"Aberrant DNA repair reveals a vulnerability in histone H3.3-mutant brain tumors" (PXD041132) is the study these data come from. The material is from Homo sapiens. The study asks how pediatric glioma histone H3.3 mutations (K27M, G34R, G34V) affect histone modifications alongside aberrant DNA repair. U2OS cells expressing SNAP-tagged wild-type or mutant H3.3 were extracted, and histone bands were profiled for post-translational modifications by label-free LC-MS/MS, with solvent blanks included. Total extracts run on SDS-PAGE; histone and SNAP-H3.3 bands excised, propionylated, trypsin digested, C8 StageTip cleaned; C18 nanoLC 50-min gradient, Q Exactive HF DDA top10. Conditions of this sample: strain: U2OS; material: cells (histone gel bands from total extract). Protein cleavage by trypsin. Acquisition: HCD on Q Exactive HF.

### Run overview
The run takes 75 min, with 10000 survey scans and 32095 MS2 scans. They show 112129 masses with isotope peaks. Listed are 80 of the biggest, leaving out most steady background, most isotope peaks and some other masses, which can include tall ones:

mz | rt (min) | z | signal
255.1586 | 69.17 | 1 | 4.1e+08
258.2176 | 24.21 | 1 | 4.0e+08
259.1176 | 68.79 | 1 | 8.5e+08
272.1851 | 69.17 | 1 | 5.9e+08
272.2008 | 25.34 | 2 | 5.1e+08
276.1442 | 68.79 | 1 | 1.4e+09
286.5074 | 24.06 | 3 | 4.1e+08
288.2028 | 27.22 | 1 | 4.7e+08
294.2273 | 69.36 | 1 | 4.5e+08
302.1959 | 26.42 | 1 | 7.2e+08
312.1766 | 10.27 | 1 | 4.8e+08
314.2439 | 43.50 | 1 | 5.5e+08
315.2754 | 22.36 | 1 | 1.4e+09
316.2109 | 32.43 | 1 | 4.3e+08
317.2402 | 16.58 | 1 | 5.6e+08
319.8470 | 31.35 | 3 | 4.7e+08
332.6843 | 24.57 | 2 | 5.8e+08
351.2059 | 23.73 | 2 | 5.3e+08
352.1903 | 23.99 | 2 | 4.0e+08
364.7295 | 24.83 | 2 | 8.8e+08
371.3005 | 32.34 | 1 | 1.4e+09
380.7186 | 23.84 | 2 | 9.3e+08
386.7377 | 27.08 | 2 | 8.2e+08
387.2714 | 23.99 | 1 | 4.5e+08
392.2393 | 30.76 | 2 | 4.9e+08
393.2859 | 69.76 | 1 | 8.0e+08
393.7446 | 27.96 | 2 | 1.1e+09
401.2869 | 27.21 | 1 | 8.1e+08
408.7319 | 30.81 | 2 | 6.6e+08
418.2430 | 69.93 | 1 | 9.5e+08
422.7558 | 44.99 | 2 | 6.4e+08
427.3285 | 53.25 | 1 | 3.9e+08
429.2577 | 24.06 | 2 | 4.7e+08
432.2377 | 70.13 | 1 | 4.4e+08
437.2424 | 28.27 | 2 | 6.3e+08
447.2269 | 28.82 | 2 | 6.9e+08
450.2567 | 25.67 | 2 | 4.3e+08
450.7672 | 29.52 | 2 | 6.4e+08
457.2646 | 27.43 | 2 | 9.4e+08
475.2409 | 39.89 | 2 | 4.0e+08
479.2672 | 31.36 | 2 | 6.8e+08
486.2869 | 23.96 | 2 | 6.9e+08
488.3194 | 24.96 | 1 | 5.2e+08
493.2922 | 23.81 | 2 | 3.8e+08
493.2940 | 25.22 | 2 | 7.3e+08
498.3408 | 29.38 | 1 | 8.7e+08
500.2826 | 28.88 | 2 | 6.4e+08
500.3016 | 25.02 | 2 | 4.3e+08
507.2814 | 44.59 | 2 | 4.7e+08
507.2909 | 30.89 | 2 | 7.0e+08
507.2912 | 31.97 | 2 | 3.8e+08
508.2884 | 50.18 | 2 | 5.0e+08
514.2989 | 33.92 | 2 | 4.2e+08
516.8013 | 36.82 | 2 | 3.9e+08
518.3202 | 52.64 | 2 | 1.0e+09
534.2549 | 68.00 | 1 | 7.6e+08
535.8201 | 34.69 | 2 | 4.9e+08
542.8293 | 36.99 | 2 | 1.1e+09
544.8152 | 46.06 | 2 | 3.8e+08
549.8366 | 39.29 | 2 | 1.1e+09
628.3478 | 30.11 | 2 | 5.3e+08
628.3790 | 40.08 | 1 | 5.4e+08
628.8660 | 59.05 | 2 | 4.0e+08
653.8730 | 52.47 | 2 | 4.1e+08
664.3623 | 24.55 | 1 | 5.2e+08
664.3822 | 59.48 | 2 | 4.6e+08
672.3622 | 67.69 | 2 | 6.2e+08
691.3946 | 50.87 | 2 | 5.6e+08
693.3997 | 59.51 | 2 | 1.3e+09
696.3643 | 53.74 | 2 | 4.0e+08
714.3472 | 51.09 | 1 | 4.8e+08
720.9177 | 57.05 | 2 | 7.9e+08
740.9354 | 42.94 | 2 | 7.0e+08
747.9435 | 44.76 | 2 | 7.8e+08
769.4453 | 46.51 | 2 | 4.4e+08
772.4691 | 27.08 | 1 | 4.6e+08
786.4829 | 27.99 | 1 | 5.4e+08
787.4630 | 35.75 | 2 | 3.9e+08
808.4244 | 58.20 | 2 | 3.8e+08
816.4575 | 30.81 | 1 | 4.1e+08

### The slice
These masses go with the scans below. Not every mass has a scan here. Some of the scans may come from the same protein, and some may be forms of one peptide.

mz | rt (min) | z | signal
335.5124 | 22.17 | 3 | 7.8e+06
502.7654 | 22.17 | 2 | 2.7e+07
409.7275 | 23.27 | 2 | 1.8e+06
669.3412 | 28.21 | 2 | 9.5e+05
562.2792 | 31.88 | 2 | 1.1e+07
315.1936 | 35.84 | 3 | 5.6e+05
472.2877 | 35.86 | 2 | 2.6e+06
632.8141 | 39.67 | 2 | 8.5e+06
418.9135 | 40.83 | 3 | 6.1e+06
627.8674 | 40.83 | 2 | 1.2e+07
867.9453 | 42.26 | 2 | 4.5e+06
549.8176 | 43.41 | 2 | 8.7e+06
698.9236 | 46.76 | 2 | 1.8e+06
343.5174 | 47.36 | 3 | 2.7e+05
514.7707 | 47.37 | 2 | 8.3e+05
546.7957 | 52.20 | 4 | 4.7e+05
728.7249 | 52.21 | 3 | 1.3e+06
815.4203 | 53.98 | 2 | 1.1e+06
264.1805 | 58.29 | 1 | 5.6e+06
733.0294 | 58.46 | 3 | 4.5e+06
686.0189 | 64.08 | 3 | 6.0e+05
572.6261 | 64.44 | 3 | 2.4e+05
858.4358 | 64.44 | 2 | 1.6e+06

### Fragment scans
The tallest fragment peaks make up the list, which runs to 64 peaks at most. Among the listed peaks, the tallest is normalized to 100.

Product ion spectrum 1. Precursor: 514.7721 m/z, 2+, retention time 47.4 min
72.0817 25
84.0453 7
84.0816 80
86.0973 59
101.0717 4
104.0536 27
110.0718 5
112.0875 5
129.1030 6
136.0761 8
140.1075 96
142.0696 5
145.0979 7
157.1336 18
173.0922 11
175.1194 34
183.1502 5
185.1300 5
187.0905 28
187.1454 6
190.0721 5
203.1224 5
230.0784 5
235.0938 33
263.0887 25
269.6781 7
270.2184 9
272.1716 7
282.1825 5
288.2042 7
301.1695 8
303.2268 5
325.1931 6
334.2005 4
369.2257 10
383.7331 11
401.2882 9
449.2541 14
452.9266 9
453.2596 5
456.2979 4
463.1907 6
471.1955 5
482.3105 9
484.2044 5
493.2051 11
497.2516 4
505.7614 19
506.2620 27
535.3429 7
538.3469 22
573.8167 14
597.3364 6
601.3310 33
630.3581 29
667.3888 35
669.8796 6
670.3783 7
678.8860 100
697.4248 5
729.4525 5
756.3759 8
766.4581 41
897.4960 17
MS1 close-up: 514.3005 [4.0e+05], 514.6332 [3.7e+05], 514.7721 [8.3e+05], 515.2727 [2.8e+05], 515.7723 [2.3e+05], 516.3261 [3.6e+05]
Interpreted peaks:
y1+ +R 175.1194
y2+ +L 288.2042
y3+ +L 401.2882
y4+ +H 538.3469
y4++ 269.6781
y5+ +E 667.3888
y5++ 334.2005
y6+ +V 766.4581
y6++ 383.7331
y7+ +M 897.4960
y7++ 449.2541
b2+ +MM 263.0887
y5-H2O++ 325.1931
a2+ 235.0938
p-NH3++ 506.2620
imm(V) 72.0817
imm(E-H2O) 84.0453
imm(L/I) 86.0973
imm(M) 104.0536
imm(H) 110.0718
imm(R-NH3) 112.0875
Candidates: {"MMVEHLLR": "firm"}

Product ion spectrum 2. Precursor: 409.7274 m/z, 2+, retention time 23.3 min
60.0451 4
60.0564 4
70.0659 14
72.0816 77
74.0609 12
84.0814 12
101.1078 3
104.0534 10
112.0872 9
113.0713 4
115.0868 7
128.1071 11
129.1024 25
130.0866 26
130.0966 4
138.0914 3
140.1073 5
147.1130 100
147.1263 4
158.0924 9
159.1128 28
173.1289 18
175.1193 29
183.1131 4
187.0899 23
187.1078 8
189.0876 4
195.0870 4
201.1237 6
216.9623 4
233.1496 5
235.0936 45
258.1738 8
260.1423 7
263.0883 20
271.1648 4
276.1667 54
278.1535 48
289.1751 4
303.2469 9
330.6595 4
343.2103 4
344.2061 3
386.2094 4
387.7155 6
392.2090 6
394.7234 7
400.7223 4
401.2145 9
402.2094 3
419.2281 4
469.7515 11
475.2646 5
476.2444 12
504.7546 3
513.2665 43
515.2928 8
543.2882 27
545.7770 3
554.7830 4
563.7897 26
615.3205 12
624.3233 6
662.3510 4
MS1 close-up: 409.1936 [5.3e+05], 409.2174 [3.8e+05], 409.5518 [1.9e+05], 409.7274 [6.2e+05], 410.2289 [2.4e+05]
Interpreted peaks:
y1+ +R 175.1193
y2+ +T 276.1667
y4+ +AE 476.2444
b2+ +SV 187.1078
b3+ +R 343.2103
b5+ +AE 543.2882
y1-NH3+ 158.0924
y5-NH3+ 615.3205
a1+ 60.0451
a2+ 159.1128
a5+ 515.2928
p-H2O++ 400.7223
p-NH3++ 401.2145
imm(V) 72.0816
imm(T) 74.0609
imm(R-NH3) 112.0872
Candidates: {"SVRAETR": "fair"}

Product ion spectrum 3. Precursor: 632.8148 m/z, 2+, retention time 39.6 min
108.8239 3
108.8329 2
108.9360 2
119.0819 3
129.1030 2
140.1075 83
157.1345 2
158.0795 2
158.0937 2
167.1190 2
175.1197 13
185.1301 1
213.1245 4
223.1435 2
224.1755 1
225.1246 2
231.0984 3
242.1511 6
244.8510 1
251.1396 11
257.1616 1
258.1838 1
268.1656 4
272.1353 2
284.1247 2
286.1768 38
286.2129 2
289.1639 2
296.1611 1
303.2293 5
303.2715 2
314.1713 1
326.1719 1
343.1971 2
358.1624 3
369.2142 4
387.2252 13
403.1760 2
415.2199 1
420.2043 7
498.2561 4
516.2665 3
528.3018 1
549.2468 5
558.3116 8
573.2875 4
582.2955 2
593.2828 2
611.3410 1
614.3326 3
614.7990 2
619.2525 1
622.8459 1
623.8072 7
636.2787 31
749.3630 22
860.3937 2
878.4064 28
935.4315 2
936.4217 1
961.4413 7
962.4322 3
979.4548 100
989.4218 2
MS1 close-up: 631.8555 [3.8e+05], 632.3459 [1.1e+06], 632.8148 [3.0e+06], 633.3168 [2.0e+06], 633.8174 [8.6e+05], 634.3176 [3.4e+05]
Interpreted peaks:
y1+ +R 175.1197
y2+ +N 289.1639
y3+ +M 420.2043
y4+ +E 549.2468
y5+ +S 636.2787
y6+ +I 749.3630
y7+ +E 878.4064
y8+ +T 979.4548
y9++ +K[Propionyl] 582.2955
b2+ +TK[Propionyl] 286.1768
b3+ +T 387.2252
b4+ +E 516.2665
y1-NH3+ 158.0937
y2-NH3+ 272.1353
y3-NH3+ 403.1760
y5-NH3+ 619.2525
y7-H2O+ 860.3937
y8-H2O+ 961.4413
y8-NH3+ 962.4322
y9-H2O++ 573.2875
b2-H2O+ 268.1656
b3-H2O+ 369.2142
b4-H2O+ 498.2561
b5-H2O+ 611.3410
a2+ 258.1838
p-H2O++ 623.8072
TE internal 231.0984
K[Propionyl]TE internal 415.2199
K[Propionyl]TEI internal 528.3018
Candidates: {"TK[Propionyl]TEISEMNR": "good"}

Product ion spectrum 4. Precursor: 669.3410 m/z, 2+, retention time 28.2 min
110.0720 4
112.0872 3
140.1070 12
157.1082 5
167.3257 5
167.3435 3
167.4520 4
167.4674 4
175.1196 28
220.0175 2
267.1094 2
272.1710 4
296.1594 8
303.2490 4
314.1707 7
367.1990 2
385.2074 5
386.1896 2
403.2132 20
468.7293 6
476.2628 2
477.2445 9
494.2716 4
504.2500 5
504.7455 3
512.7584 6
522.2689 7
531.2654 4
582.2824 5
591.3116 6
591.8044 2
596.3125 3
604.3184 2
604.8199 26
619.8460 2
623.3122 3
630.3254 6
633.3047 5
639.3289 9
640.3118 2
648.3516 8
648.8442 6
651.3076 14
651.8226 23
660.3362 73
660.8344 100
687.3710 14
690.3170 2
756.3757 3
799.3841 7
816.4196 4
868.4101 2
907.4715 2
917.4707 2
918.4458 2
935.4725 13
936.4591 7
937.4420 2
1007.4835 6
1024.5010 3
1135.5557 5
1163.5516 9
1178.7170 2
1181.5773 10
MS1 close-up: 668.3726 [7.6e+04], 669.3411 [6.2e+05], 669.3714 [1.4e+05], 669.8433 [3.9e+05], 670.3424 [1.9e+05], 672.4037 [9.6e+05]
Interpreted peaks:
y1+ +R 175.1196
y3+ +PM 403.2132
y6+ +GAR 687.3710
y7+ +E 816.4196
y8++ +H 477.2445
y9+ +A 1024.5010
y9++ 512.7584
y10++ +K[Propionyl] 604.8199
b2+ +EK[Propionyl] 314.1707
b3+ +A 385.2074
b4+ +H 522.2689
b5+ +E 651.3076
b8+ +GAR 935.4725
b10+ +PM 1163.5516
b10++ 582.2824
y1-H2O+ 157.1082
y3-NH3+ 386.1896
y7-NH3+ 799.3841
y8-NH3+ 936.4591
y8-NH3++ 468.7293
y9-NH3+ 1007.4835
y10-NH3++ 596.3125
b2-H2O+ 296.1594
b3-H2O+ 367.1990
b4-H2O+ 504.2500
b5-H2O+ 633.3047
b6-H2O+ 690.3170
b8-H2O+ 917.4707
b8-NH3+ 918.4458
a4+ 494.2716
a5+ 623.3122
a8+ 907.4715
p-H2O++ 660.3362
p-NH3++ 660.8344
HE internal 267.1094
imm(H) 110.0720
imm(R-NH3) 112.0872
Candidates: {"EK[Propionyl]AHEGARPMR": "good"}

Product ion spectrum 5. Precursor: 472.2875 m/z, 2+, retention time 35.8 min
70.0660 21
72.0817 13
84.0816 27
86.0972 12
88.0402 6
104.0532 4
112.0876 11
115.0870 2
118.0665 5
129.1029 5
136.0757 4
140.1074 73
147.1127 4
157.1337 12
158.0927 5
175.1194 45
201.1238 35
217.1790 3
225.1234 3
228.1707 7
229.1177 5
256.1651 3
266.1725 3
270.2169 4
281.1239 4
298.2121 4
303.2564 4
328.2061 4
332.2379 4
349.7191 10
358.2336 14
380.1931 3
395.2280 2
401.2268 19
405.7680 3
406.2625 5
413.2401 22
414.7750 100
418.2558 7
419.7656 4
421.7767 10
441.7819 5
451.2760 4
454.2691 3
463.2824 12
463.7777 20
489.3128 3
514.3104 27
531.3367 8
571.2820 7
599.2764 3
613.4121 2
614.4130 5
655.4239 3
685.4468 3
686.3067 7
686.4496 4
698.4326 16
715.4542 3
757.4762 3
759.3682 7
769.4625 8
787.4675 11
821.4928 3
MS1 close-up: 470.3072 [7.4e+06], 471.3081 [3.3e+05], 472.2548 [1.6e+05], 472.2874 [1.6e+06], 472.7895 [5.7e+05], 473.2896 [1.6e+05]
Interpreted peaks:
y1+ +R 175.1194
y3+ +SR 418.2558
y4+ +I 531.3367
y4++ 266.1725
y5+ +K[Propionyl] 715.4542
y5++ 358.2336
y6++ +L 414.7750
b2+ +DL 229.1177
b3+ +K[Propionyl] 413.2401
b6+ +ISR 769.4625
y1-NH3+ 158.0927
y3-NH3+ 401.2268
y4-NH3+ 514.3104
y5-NH3+ 698.4326
y5-NH3++ 349.7191
y6-H2O++ 405.7680
y6-NH3++ 406.2625
b3-H2O+ 395.2280
a1+ 88.0402
a2+ 201.1238
p-H2O++ 463.2824
p-NH3++ 463.7777
LK[Propionyl]-CO internal 270.2169
LK[Propionyl] internal 298.2121
imm(L/I) 86.0972
imm(R-NH3) 112.0876
Candidates: {"DLK[Propionyl]ISRR": "good"}

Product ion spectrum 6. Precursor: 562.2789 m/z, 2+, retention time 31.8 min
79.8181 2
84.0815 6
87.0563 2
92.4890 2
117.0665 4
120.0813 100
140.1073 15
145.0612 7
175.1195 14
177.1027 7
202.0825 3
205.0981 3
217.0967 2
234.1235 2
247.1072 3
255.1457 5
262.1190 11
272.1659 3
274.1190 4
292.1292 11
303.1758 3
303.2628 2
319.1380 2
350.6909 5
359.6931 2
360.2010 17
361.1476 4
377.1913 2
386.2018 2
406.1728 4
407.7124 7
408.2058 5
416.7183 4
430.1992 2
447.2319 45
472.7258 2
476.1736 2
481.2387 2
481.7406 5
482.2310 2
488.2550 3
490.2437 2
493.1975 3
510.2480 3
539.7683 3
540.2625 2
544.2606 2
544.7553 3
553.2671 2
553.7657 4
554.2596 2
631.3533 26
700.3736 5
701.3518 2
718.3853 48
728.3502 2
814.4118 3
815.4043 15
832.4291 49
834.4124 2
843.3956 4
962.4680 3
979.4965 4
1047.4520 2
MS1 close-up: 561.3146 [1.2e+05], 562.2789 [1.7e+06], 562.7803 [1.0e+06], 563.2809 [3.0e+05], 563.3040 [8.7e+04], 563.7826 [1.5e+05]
Interpreted peaks:
y1+ +R 175.1195
y2+ +Q 303.1758
y3+ +G 360.2010
y4+ +S 447.2319
y5+ +K[Propionyl] 631.3533
y6+ +S 718.3853
y6++ 359.6931
y7+ +N 832.4291
y7++ 416.7183
y8+ +F 979.4965
b2+ +SG 145.0612
b3+ +F 292.1292
b4+ +N 406.1728
y6-H2O+ 700.3736
y6-NH3+ 701.3518
y6-H2O++ 350.6909
y7-H2O+ 814.4118
y7-NH3+ 815.4043
y7-H2O++ 407.7124
y7-NH3++ 408.2058
y8-NH3+ 962.4680
y8-NH3++ 481.7406
y9-NH3++ 510.2480
b3-H2O+ 274.1190
b5-NH3+ 476.1736
a2+ 117.0665
p-NH3++ 553.7657
GF-CO internal 177.1027
NS internal 202.0825
GF internal 205.0981
FN-CO internal 234.1235
FN internal 262.1190
GFN internal 319.1380
NSK[Propionyl] internal 386.2018
imm(N) 87.0563
imm(F) 120.0813
Candidates: {"SGFNSK[Propionyl]SGQR": "good"}

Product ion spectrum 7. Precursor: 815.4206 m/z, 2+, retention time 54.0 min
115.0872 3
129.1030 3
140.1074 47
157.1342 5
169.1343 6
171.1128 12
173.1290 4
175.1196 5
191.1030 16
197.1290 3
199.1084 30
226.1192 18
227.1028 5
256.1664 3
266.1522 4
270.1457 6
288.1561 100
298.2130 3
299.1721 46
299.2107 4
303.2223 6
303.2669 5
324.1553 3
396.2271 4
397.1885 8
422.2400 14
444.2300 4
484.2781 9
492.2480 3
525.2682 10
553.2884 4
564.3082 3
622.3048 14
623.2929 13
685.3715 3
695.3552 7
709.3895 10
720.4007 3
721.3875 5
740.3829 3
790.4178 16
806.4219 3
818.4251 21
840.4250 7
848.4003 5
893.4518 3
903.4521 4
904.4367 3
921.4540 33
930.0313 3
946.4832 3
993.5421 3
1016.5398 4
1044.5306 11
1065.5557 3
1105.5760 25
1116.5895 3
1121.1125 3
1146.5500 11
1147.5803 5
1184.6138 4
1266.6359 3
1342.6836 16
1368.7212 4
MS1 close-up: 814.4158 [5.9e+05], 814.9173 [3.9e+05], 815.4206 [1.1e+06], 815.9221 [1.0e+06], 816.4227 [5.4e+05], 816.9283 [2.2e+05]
Interpreted peaks:
y2+ +TA 191.1030
y3+ +P 288.1561
y5+ +PV 484.2781
y7+ +PQ 709.3895
y8+ +M 840.4250
y11+ +PPA 1105.5760
b3+ +GGK[Propionyl] 299.1721
b4+ +P 396.2271
b5+ +E 525.2682
b8+ +PPA 790.4178
b9+ +M 921.4540
b12++ +PQP 622.3048
b13+ +V 1342.6836
y3-H2O+ 270.1457
y9-H2O+ 893.4518
b9-H2O+ 903.4521
p-H2O++ 806.4219
PV-CO internal 169.1343
PT-CO internal 171.1128
PV internal 197.1290
PT internal 199.1084
PQ internal 226.1192
PE internal 227.1028
PPA internal 266.1522
PEP internal 324.1553
PPAM internal 397.1885
PQPV internal 422.2400
PEPPA internal 492.2480
Candidates: {"GGK[Propionyl]PEPPAMPQPVPTA": "good"}

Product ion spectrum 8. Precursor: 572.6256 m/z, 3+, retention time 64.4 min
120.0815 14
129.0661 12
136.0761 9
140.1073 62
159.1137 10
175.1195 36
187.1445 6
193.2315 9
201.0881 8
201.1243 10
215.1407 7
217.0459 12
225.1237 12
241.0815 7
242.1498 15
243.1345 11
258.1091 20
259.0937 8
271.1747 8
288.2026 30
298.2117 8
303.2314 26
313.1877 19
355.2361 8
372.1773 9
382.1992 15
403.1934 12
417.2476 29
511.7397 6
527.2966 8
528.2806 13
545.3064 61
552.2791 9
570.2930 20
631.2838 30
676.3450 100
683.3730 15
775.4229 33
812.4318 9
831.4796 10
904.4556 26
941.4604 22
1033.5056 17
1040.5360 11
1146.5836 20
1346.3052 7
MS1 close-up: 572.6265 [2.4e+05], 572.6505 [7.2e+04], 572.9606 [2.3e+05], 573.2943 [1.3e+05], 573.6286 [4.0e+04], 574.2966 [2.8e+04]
Interpreted peaks:
y1+ +R 175.1195
y2+ +L 288.2026
y3+ +E 417.2476
y4+ +Q 545.3064
y5+ +M 676.3450
y6+ +V 775.4229
y7+ +E 904.4556
y8+ +E 1033.5056
y9+ +L 1146.5836
b2+ +AG 129.0661
b3+ +E 258.1091
b6+ +AGK[Propionyl] 570.2930
b7+ +L 683.3730
b9+ +EE 941.4604
b10+ +V 1040.5360
y2-NH3+ 271.1747
y4-H2O+ 527.2966
y4-NH3+ 528.2806
b6-H2O+ 552.2791
EA internal 201.0881
LE-CO internal 215.1407
LE-H2O internal 225.1237
EE-H2O internal 241.0815
GK[Propionyl] internal 242.1498
LE internal 243.1345
EE internal 259.0937
K[Propionyl]L internal 298.2117
AGK[Propionyl] internal 313.1877
GK[Propionyl]L internal 355.2361
LEE internal 372.1773
Candidates: {"AGEAGK[Propionyl]LEEVMQELR": "good"}

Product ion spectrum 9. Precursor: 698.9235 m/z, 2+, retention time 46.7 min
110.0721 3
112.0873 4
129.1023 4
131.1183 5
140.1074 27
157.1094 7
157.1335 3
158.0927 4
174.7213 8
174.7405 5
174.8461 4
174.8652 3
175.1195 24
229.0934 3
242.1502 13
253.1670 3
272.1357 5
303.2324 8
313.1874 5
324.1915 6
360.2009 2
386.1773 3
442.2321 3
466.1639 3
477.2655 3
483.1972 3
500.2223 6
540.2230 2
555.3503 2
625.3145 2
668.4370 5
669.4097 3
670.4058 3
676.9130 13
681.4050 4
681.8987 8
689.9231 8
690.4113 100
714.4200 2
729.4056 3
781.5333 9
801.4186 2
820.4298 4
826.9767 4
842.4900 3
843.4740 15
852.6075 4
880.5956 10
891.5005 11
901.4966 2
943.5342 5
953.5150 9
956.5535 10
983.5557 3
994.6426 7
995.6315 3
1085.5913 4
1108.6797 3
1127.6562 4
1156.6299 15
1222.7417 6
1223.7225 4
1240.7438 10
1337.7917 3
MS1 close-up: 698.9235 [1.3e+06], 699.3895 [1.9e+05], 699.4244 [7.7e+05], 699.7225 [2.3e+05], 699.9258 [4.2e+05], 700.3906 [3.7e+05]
Interpreted peaks:
y1+ +R 175.1195
y6+ 729.4056
y7+ +L 842.4900
y8+ +T 943.5342
y9+ +K[Propionyl] 1127.6562
y10+ +L 1240.7438
b4+ 555.3503
b5+ +L 668.4370
b6+ +L 781.5333
b7+ +V 880.5956
b8+ +N 994.6426
b9+ +N 1108.6797
b10+ +N 1222.7417
y1-H2O+ 157.1094
y1-NH3+ 158.0927
y2-NH3+ 272.1357
y3-NH3+ 386.1773
y4-NH3+ 500.2223
y10-NH3+ 1223.7225
b2-NH3+ 253.1670
a7+ 852.6075
p-H2O++ 689.9231
p-NH3++ 690.4113
NN internal 229.0934
imm(R-NH3) 112.0873
Candidates: {"RLK[Propionyl]TLLVNNNR": "good"}

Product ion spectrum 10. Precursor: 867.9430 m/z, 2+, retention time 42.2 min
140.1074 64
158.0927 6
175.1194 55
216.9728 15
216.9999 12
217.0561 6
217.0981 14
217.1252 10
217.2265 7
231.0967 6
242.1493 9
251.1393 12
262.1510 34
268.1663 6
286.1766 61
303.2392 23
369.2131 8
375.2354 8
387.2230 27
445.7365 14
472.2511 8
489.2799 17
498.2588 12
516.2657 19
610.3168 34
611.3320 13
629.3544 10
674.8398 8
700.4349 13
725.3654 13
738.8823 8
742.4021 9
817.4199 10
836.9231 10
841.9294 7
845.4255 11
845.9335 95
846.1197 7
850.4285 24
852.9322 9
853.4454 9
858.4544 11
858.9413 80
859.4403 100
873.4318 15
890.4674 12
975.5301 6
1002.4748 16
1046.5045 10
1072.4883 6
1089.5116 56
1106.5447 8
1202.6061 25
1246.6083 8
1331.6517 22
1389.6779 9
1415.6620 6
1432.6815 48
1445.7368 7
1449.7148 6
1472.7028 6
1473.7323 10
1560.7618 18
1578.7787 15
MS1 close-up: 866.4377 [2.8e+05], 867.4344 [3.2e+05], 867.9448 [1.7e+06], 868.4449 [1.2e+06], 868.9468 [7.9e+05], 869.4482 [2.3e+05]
Compared with scan 3, the neutral mass is about 470.26 Da heavier. Shared peaks include that scan's b2+, b3+, b4+ and y1+. Shifted by that mass, divided by the ion's charge: that scan's y3+ to 890.4674 (y7+ here), y5+ to 1106.5447 (y9+ here), y8+ to 1449.7148 (y12+ here), y9++ to 817.4199 (y13++ here).
Interpreted peaks:
y1+ +R 175.1194
y2+ +S 262.1510
y3+ +I 375.2354
y4+ +N 489.2799
y7+ +MNR 890.4674
y7++ 445.7365
y9+ +SE 1106.5447
y10++ +I 610.3168
y11++ +E 674.8398
y12+ +T 1449.7148
y12++ 725.3654
y13++ +K[Propionyl] 817.4199
b2+ +TK[Propionyl] 286.1766
b3+ +T 387.2230
b4+ +E 516.2657
b5+ +I 629.3544
b7+ +SE 845.4255
b10+ +MNR 1246.6083
b12+ +NI 1473.7323
b13+ +S 1560.7618
y1-NH3+ 158.0927
y4-NH3+ 472.2511
y6-NH3+ 742.4021
y7-NH3+ 873.4318
y8-NH3+ 1002.4748
y9-NH3+ 1089.5116
y10-NH3+ 1202.6061
y11-NH3+ 1331.6517
y12-NH3+ 1432.6815
b2-H2O+ 268.1663
b3-H2O+ 369.2131
b4-H2O+ 498.2588
b5-H2O+ 611.3320
b9-H2O+ 1072.4883
a12+ 1445.7368
p-H2O++ 858.9413
p-NH3++ 859.4403
TE internal 231.0967
Candidates: {"TK[Propionyl]TEISEMNRNISR": "good"}

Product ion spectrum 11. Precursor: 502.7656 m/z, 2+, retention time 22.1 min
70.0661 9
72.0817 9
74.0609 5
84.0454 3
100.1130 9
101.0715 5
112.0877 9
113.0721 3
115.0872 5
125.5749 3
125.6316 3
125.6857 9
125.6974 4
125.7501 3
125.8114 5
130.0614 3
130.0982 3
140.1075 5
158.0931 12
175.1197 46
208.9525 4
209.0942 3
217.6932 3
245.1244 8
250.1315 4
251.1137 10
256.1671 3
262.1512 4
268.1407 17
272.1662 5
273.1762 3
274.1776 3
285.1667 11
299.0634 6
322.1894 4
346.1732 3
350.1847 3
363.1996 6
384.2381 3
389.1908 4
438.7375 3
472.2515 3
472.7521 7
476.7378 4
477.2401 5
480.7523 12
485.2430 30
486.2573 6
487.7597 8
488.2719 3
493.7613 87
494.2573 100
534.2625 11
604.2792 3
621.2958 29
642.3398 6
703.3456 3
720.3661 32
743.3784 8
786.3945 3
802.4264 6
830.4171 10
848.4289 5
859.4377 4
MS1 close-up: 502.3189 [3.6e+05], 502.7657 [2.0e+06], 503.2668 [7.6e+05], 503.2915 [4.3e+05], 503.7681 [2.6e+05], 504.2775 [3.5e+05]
Interpreted peaks:
y1+ +R 175.1197
y2+ +S 262.1512
y3+ +T 363.1996
y4+ +N 477.2401
y5+ +G 534.2625
y6+ +S 621.2958
y7+ +V 720.3661
y8++ +R 438.7375
b2+ +QR 285.1667
b3+ +V 384.2381
b6+ +SGN 642.3398
b7+ +T 743.3784
b8+ +S 830.4171
y1-NH3+ 158.0931
y2-NH3+ 245.1244
y3-NH3+ 346.1732
y6-NH3+ 604.2792
y7-NH3+ 703.3456
y8-NH3+ 859.4377
b2-NH3+ 268.1407
a1+ 101.0715
p-H2O++ 493.7613
p-NH3++ 494.2573
imm(V) 72.0817
imm(T) 74.0609
imm(Q-NH3) 84.0454
imm(R-NH3) 112.0877
Candidates: {"QRVSGNTSR": "firm"}

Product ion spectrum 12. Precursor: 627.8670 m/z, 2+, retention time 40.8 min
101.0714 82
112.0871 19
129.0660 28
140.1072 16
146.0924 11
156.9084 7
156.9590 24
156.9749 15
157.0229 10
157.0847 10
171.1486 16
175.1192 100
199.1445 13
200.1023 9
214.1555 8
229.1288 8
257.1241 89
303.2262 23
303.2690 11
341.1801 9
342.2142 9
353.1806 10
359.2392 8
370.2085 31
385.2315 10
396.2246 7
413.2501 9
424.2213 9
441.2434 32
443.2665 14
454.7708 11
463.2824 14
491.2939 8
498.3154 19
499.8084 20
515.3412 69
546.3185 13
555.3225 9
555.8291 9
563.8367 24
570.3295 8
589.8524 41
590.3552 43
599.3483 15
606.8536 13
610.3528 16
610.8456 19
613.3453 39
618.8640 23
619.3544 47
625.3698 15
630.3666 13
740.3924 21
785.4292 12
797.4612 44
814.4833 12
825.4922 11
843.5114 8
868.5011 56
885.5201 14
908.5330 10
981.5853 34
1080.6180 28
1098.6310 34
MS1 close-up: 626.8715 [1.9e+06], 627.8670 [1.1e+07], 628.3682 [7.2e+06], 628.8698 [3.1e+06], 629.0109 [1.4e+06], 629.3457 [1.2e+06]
Interpreted peaks:
y1+ +R 175.1192
y4+ +IAR 515.3412
y5+ +D 630.3666
y6+ +K[Propionyl] 814.4833
y7+ +A 885.5201
y7++ 443.2665
y8++ +L 499.8084
y9++ +Q 563.8367
y10++ +A 599.3483
b2+ +GA 129.0660
b3+ +Q 257.1241
b4+ +L 370.2085
b5+ +A 441.2434
b6+ +K[Propionyl] 625.3698
b7+ +D 740.3924
b10+ +IAR 1080.6180
y3-NH3+ 385.2315
y4-NH3+ 498.3154
y5-NH3+ 613.3453
y6-NH3+ 797.4612
y7-NH3+ 868.5011
y8-NH3+ 981.5853
y8-NH3++ 491.2939
y9-NH3++ 555.3225
y10-H2O++ 590.3552
b4-NH3+ 353.1806
b5-NH3+ 424.2213
a2+ 101.0714
a3+ 229.1288
a4+ 342.2142
a5+ 413.2501
p-H2O++ 618.8640
p-NH3++ 619.3544
AQ internal 200.1023
imm(R-NH3) 112.0871
y9-NH3++ isotope 555.8291
Candidates: {"GAQLAK[Propionyl]DIARR": "good"}

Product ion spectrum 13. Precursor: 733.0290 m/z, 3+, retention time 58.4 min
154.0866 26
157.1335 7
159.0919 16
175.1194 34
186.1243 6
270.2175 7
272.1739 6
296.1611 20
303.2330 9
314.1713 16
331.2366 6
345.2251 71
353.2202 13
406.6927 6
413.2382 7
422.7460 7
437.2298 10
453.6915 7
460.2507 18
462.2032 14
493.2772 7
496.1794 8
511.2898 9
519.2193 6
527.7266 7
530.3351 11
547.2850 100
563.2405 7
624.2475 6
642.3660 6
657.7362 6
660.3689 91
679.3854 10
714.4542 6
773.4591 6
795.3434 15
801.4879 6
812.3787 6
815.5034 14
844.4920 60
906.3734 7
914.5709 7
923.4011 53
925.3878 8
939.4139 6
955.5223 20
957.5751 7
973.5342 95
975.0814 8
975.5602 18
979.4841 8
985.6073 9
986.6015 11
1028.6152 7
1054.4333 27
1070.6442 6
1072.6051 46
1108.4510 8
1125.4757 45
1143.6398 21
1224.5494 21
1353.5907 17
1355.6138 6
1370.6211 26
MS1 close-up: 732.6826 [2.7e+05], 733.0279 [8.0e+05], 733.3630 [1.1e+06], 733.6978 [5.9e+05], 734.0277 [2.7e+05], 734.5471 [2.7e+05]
Interpreted peaks:
y1+ +R 175.1194
y3+ +GI 345.2251
y4+ +D 460.2507
y5+ +S 547.2850
y6+ +L 660.3689
y7+ +K[Propionyl] 844.4920
y7++ 422.7460
y8+ +E 973.5342
y9+ +V 1072.6051
y10+ +A 1143.6398
b3+ +WLH 437.2298
b6+ +NED 795.3434
b7+ +Q 923.4011
b7++ 462.2032
b8+ +M 1054.4333
b8++ 527.7266
b9+ +A 1125.4757
b9++ 563.2405
b10+ +V 1224.5494
b11+ +E 1353.5907
y8-H2O+ 955.5223
b7-NH3+ 906.3734
b7-NH3++ 453.6915
b9-NH3+ 1108.4510
a2+ 272.1739
EK[Propionyl]-H2O internal 296.1611
EK[Propionyl] internal 314.1713
VEK[Propionyl] internal 413.2382
HNED internal 496.1794
imm(W) 159.0919
Candidates: {"WLHNEDQMAVEK[Propionyl]LSDGIR": "good"}

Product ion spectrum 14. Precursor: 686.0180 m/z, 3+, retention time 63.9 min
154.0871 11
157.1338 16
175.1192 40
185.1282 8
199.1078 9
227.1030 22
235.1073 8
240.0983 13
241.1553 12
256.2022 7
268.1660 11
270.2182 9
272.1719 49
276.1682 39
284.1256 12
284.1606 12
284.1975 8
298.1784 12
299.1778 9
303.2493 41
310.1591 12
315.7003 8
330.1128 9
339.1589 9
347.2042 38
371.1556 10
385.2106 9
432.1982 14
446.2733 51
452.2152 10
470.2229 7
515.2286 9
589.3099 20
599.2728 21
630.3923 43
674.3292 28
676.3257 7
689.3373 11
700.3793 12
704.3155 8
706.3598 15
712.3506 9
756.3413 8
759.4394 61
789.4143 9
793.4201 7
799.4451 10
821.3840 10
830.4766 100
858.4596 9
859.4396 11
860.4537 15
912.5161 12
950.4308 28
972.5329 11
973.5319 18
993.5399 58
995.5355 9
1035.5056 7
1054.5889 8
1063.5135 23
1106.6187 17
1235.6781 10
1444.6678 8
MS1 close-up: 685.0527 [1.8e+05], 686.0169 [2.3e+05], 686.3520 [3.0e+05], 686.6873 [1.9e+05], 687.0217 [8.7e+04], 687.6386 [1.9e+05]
Interpreted peaks:
y1+ +R 175.1192
y2+ +T 276.1682
y3+ +A 347.2042
y4+ +V 446.2733
y5+ +K[Propionyl] 630.3923
y5++ 315.7003
y6+ +E 759.4394
y7+ +A 830.4766
y8+ +Y 993.5399
y9+ +L 1106.6187
y10+ +E 1235.6781
b8+ 821.3840
b9+ +E 950.4308
b10+ +L 1063.5135
PE-CO internal 199.1078
PE internal 227.1030
YA internal 235.1073
K[Propionyl]V-CO internal 256.2022
PEG internal 284.1256
K[Propionyl]V internal 284.1975
PEGS internal 371.1556
AEK[Propionyl] internal 385.2106
PEGSV internal 470.2229
PEGSVE internal 599.2728
Candidates: {"FGFPEGSVELYAEK[Propionyl]VATR": "good"}

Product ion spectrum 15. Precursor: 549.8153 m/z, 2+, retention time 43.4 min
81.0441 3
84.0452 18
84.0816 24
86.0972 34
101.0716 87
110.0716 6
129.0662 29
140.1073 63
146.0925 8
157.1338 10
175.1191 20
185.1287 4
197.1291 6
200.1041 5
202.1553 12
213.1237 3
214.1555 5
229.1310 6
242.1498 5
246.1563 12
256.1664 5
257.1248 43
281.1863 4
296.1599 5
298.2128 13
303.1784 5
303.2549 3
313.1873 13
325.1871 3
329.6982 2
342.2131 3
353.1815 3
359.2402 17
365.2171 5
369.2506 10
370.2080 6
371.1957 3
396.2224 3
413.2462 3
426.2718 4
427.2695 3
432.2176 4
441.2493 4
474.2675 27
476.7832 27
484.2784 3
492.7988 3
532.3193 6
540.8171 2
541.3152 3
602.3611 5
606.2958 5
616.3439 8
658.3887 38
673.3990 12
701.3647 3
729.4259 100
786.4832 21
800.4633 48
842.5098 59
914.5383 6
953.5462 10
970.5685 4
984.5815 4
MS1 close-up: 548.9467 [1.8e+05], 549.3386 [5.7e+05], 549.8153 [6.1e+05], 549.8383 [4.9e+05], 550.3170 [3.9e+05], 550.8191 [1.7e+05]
Against scan 12, this peptide measures about 156.10 Da lighter. Shared peaks include scan 12's b2+, b3+, b4+, b5+ and y1+. Shifted by that mass, divided by the ion's charge: that scan's y4+ to 359.2402 (y3+ here), y5+ to 474.2675 (y4+ here), y6+ to 658.3887 (y5+ here), y7+ to 729.4259 (y6+ here), y7++ to 365.2171 (y6++ here).
Interpreted peaks:
y1+ +R 175.1191
y2+ +A 246.1563
y3+ +I 359.2402
y4+ +D 474.2675
y5+ +K[Propionyl] 658.3887
y5++ 329.6982
y6+ +A 729.4259
y6++ 365.2171
y7+ +L 842.5098
y8+ +Q 970.5685
b2+ +GA 129.0662
b3+ +Q 257.1248
b4+ +L 370.2080
b5+ +A 441.2493
b6++ +K[Propionyl] 313.1873
y3-NH3+ 342.2131
y7-NH3++ 413.2462
y8-NH3+ 953.5462
y8-H2O++ 476.7832
b4-NH3+ 353.1815
a2+ 101.0716
a3+ 229.1310
p-H2O++ 540.8171
LA-CO internal 157.1338
LA internal 185.1287
AQ internal 200.1041
QL-CO internal 214.1555
QL internal 242.1498
AK[Propionyl] internal 256.1664
LAK[Propionyl] internal 369.2506
AK[Propionyl]D internal 371.1957
LAK[Propionyl]D internal 484.2784
imm(Q-NH3) 84.0452
imm(L/I) 86.0972
p-H2O++ isotope 541.3152
Candidates: {"GAQLAK[Propionyl]DIAR": "good"}

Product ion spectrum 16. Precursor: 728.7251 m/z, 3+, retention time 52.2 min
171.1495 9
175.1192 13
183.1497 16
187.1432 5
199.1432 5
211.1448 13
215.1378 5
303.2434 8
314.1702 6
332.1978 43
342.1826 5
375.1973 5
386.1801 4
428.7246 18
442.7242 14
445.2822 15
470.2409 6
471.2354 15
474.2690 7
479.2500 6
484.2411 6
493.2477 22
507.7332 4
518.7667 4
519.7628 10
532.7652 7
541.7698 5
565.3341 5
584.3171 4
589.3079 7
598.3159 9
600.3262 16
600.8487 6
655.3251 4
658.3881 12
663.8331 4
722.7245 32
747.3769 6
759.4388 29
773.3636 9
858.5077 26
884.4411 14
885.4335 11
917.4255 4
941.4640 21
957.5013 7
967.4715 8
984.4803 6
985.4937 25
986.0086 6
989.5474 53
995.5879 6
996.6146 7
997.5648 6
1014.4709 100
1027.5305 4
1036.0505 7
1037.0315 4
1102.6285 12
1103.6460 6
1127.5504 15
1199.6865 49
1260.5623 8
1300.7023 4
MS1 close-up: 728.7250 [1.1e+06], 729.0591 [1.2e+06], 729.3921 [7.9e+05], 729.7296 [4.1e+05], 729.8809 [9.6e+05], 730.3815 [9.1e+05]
Interpreted peaks:
y1+ +R 175.1192
y3+ +AE 375.1973
y4+ +V 474.2690
y5+ +K[Propionyl] 658.3881
y6+ +T 759.4388
y7+ +V 858.5077
y8+ +M 989.5474
y9+ +I 1102.6285
y10+ +P 1199.6865
y18++ 1036.0505
b2+ +IT 215.1378
b7+ 747.3769
b8+ +H 884.4411
b8++ 442.7242
b9+ +T 985.4937
b9++ 493.2477
b10++ +P 541.7698
b11++ +I 598.3159
b12++ +M 663.8331
y18-NH3++ 1027.5305
b9-H2O+ 967.4715
b9-H2O++ 484.2411
b10-H2O++ 532.7652
b11-H2O++ 589.3079
b12-NH3++ 655.3251
a2+ 187.1432
p-H2O+++ 722.7245
PI-CO internal 183.1497
PI internal 211.1448
PIM internal 342.1826
FHT internal 386.1801
Candidates: {"ITGGRDFHTPIMVTK[Propionyl]VAER": "good"}

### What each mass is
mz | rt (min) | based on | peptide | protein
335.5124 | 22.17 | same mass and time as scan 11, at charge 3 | QRVSGNTSR | HNRNPC
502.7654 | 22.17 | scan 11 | QRVSGNTSR | HNRNPC
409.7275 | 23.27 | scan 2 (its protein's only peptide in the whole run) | SVRAETR (uncertain) | BCL7A (or a close relative), if the peptide is right (rests on one peptide)
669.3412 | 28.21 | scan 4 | EK[Propionyl]AHEGARPMR | CORO1B (or a close relative)
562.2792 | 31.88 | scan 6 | SGFNSK[Propionyl]SGQR | HNRNPC
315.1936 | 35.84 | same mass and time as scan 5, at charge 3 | DLK[Propionyl]ISRR | CORO1B
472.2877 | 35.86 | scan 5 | DLK[Propionyl]ISRR | CORO1B
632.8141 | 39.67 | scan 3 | TK[Propionyl]TEISEMNR | KRT8 (or a close relative)
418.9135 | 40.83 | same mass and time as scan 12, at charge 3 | GAQLAK[Propionyl]DIARR | SNRPA1
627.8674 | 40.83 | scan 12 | GAQLAK[Propionyl]DIARR | SNRPA1
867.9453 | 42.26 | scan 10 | TK[Propionyl]TEISEMNRNISR | KRT8 (or a close relative)
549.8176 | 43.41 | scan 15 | GAQLAK[Propionyl]DIAR | SNRPA1
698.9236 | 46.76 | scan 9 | RLK[Propionyl]TLLVNNNR | SNRPA1
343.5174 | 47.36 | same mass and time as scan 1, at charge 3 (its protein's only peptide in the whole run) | MMVEHLLR | MAEA (rests on one peptide)
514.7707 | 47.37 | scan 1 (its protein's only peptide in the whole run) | MMVEHLLR | MAEA (rests on one peptide)
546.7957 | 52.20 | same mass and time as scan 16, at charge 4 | ITGGRDFHTPIMVTK[Propionyl]VAER | PDLIM2
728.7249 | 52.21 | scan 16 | ITGGRDFHTPIMVTK[Propionyl]VAER | PDLIM2
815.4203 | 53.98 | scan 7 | GGK[Propionyl]PEPPAMPQPVPTA | RPS3
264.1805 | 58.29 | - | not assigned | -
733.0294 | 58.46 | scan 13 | WLHNEDQMAVEK[Propionyl]LSDGIR | TALDO1
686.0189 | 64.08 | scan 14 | FGFPEGSVELYAEK[Propionyl]VATR | RPS3
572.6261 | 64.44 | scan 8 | AGEAGK[Propionyl]LEEVMQELR | CORO1B
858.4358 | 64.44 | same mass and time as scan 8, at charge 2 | AGEAGK[Propionyl]LEEVMQELR | CORO1B

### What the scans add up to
- Scans 3 and 10: 2 peptides of Keratin, type II cytoskeletal 8 (KRT8, P05787). These scans cover residues 303-316 of its 483 residues.
- Scans 4, 5 and 8: 3 peptides of Coronin-1B (CORO1B, Q9BR76). These scans cover residues 215-225, 403-409 and 447-461 of its 489 residues. 1 of the peptides could also come from a close relative.
- Scans 6 and 11: 2 peptides of Heterogeneous nuclear ribonucleoproteins C1/C2 (HNRNPC, P07910). These scans cover residues 159-167 and 171-180 of its 306 residues.
- Scans 7 and 14: 2 peptides of Small ribosomal subunit protein uS3 (RPS3, P23396). These scans cover residues 77-94 and 228-243 of its 243 residues.
- Scans 9, 12 and 15: 3 peptides of U2 small nuclear ribonucleoprotein A' (SNRPA1, P09661). These scans cover residues 65-75 and 167-177 of its 255 residues.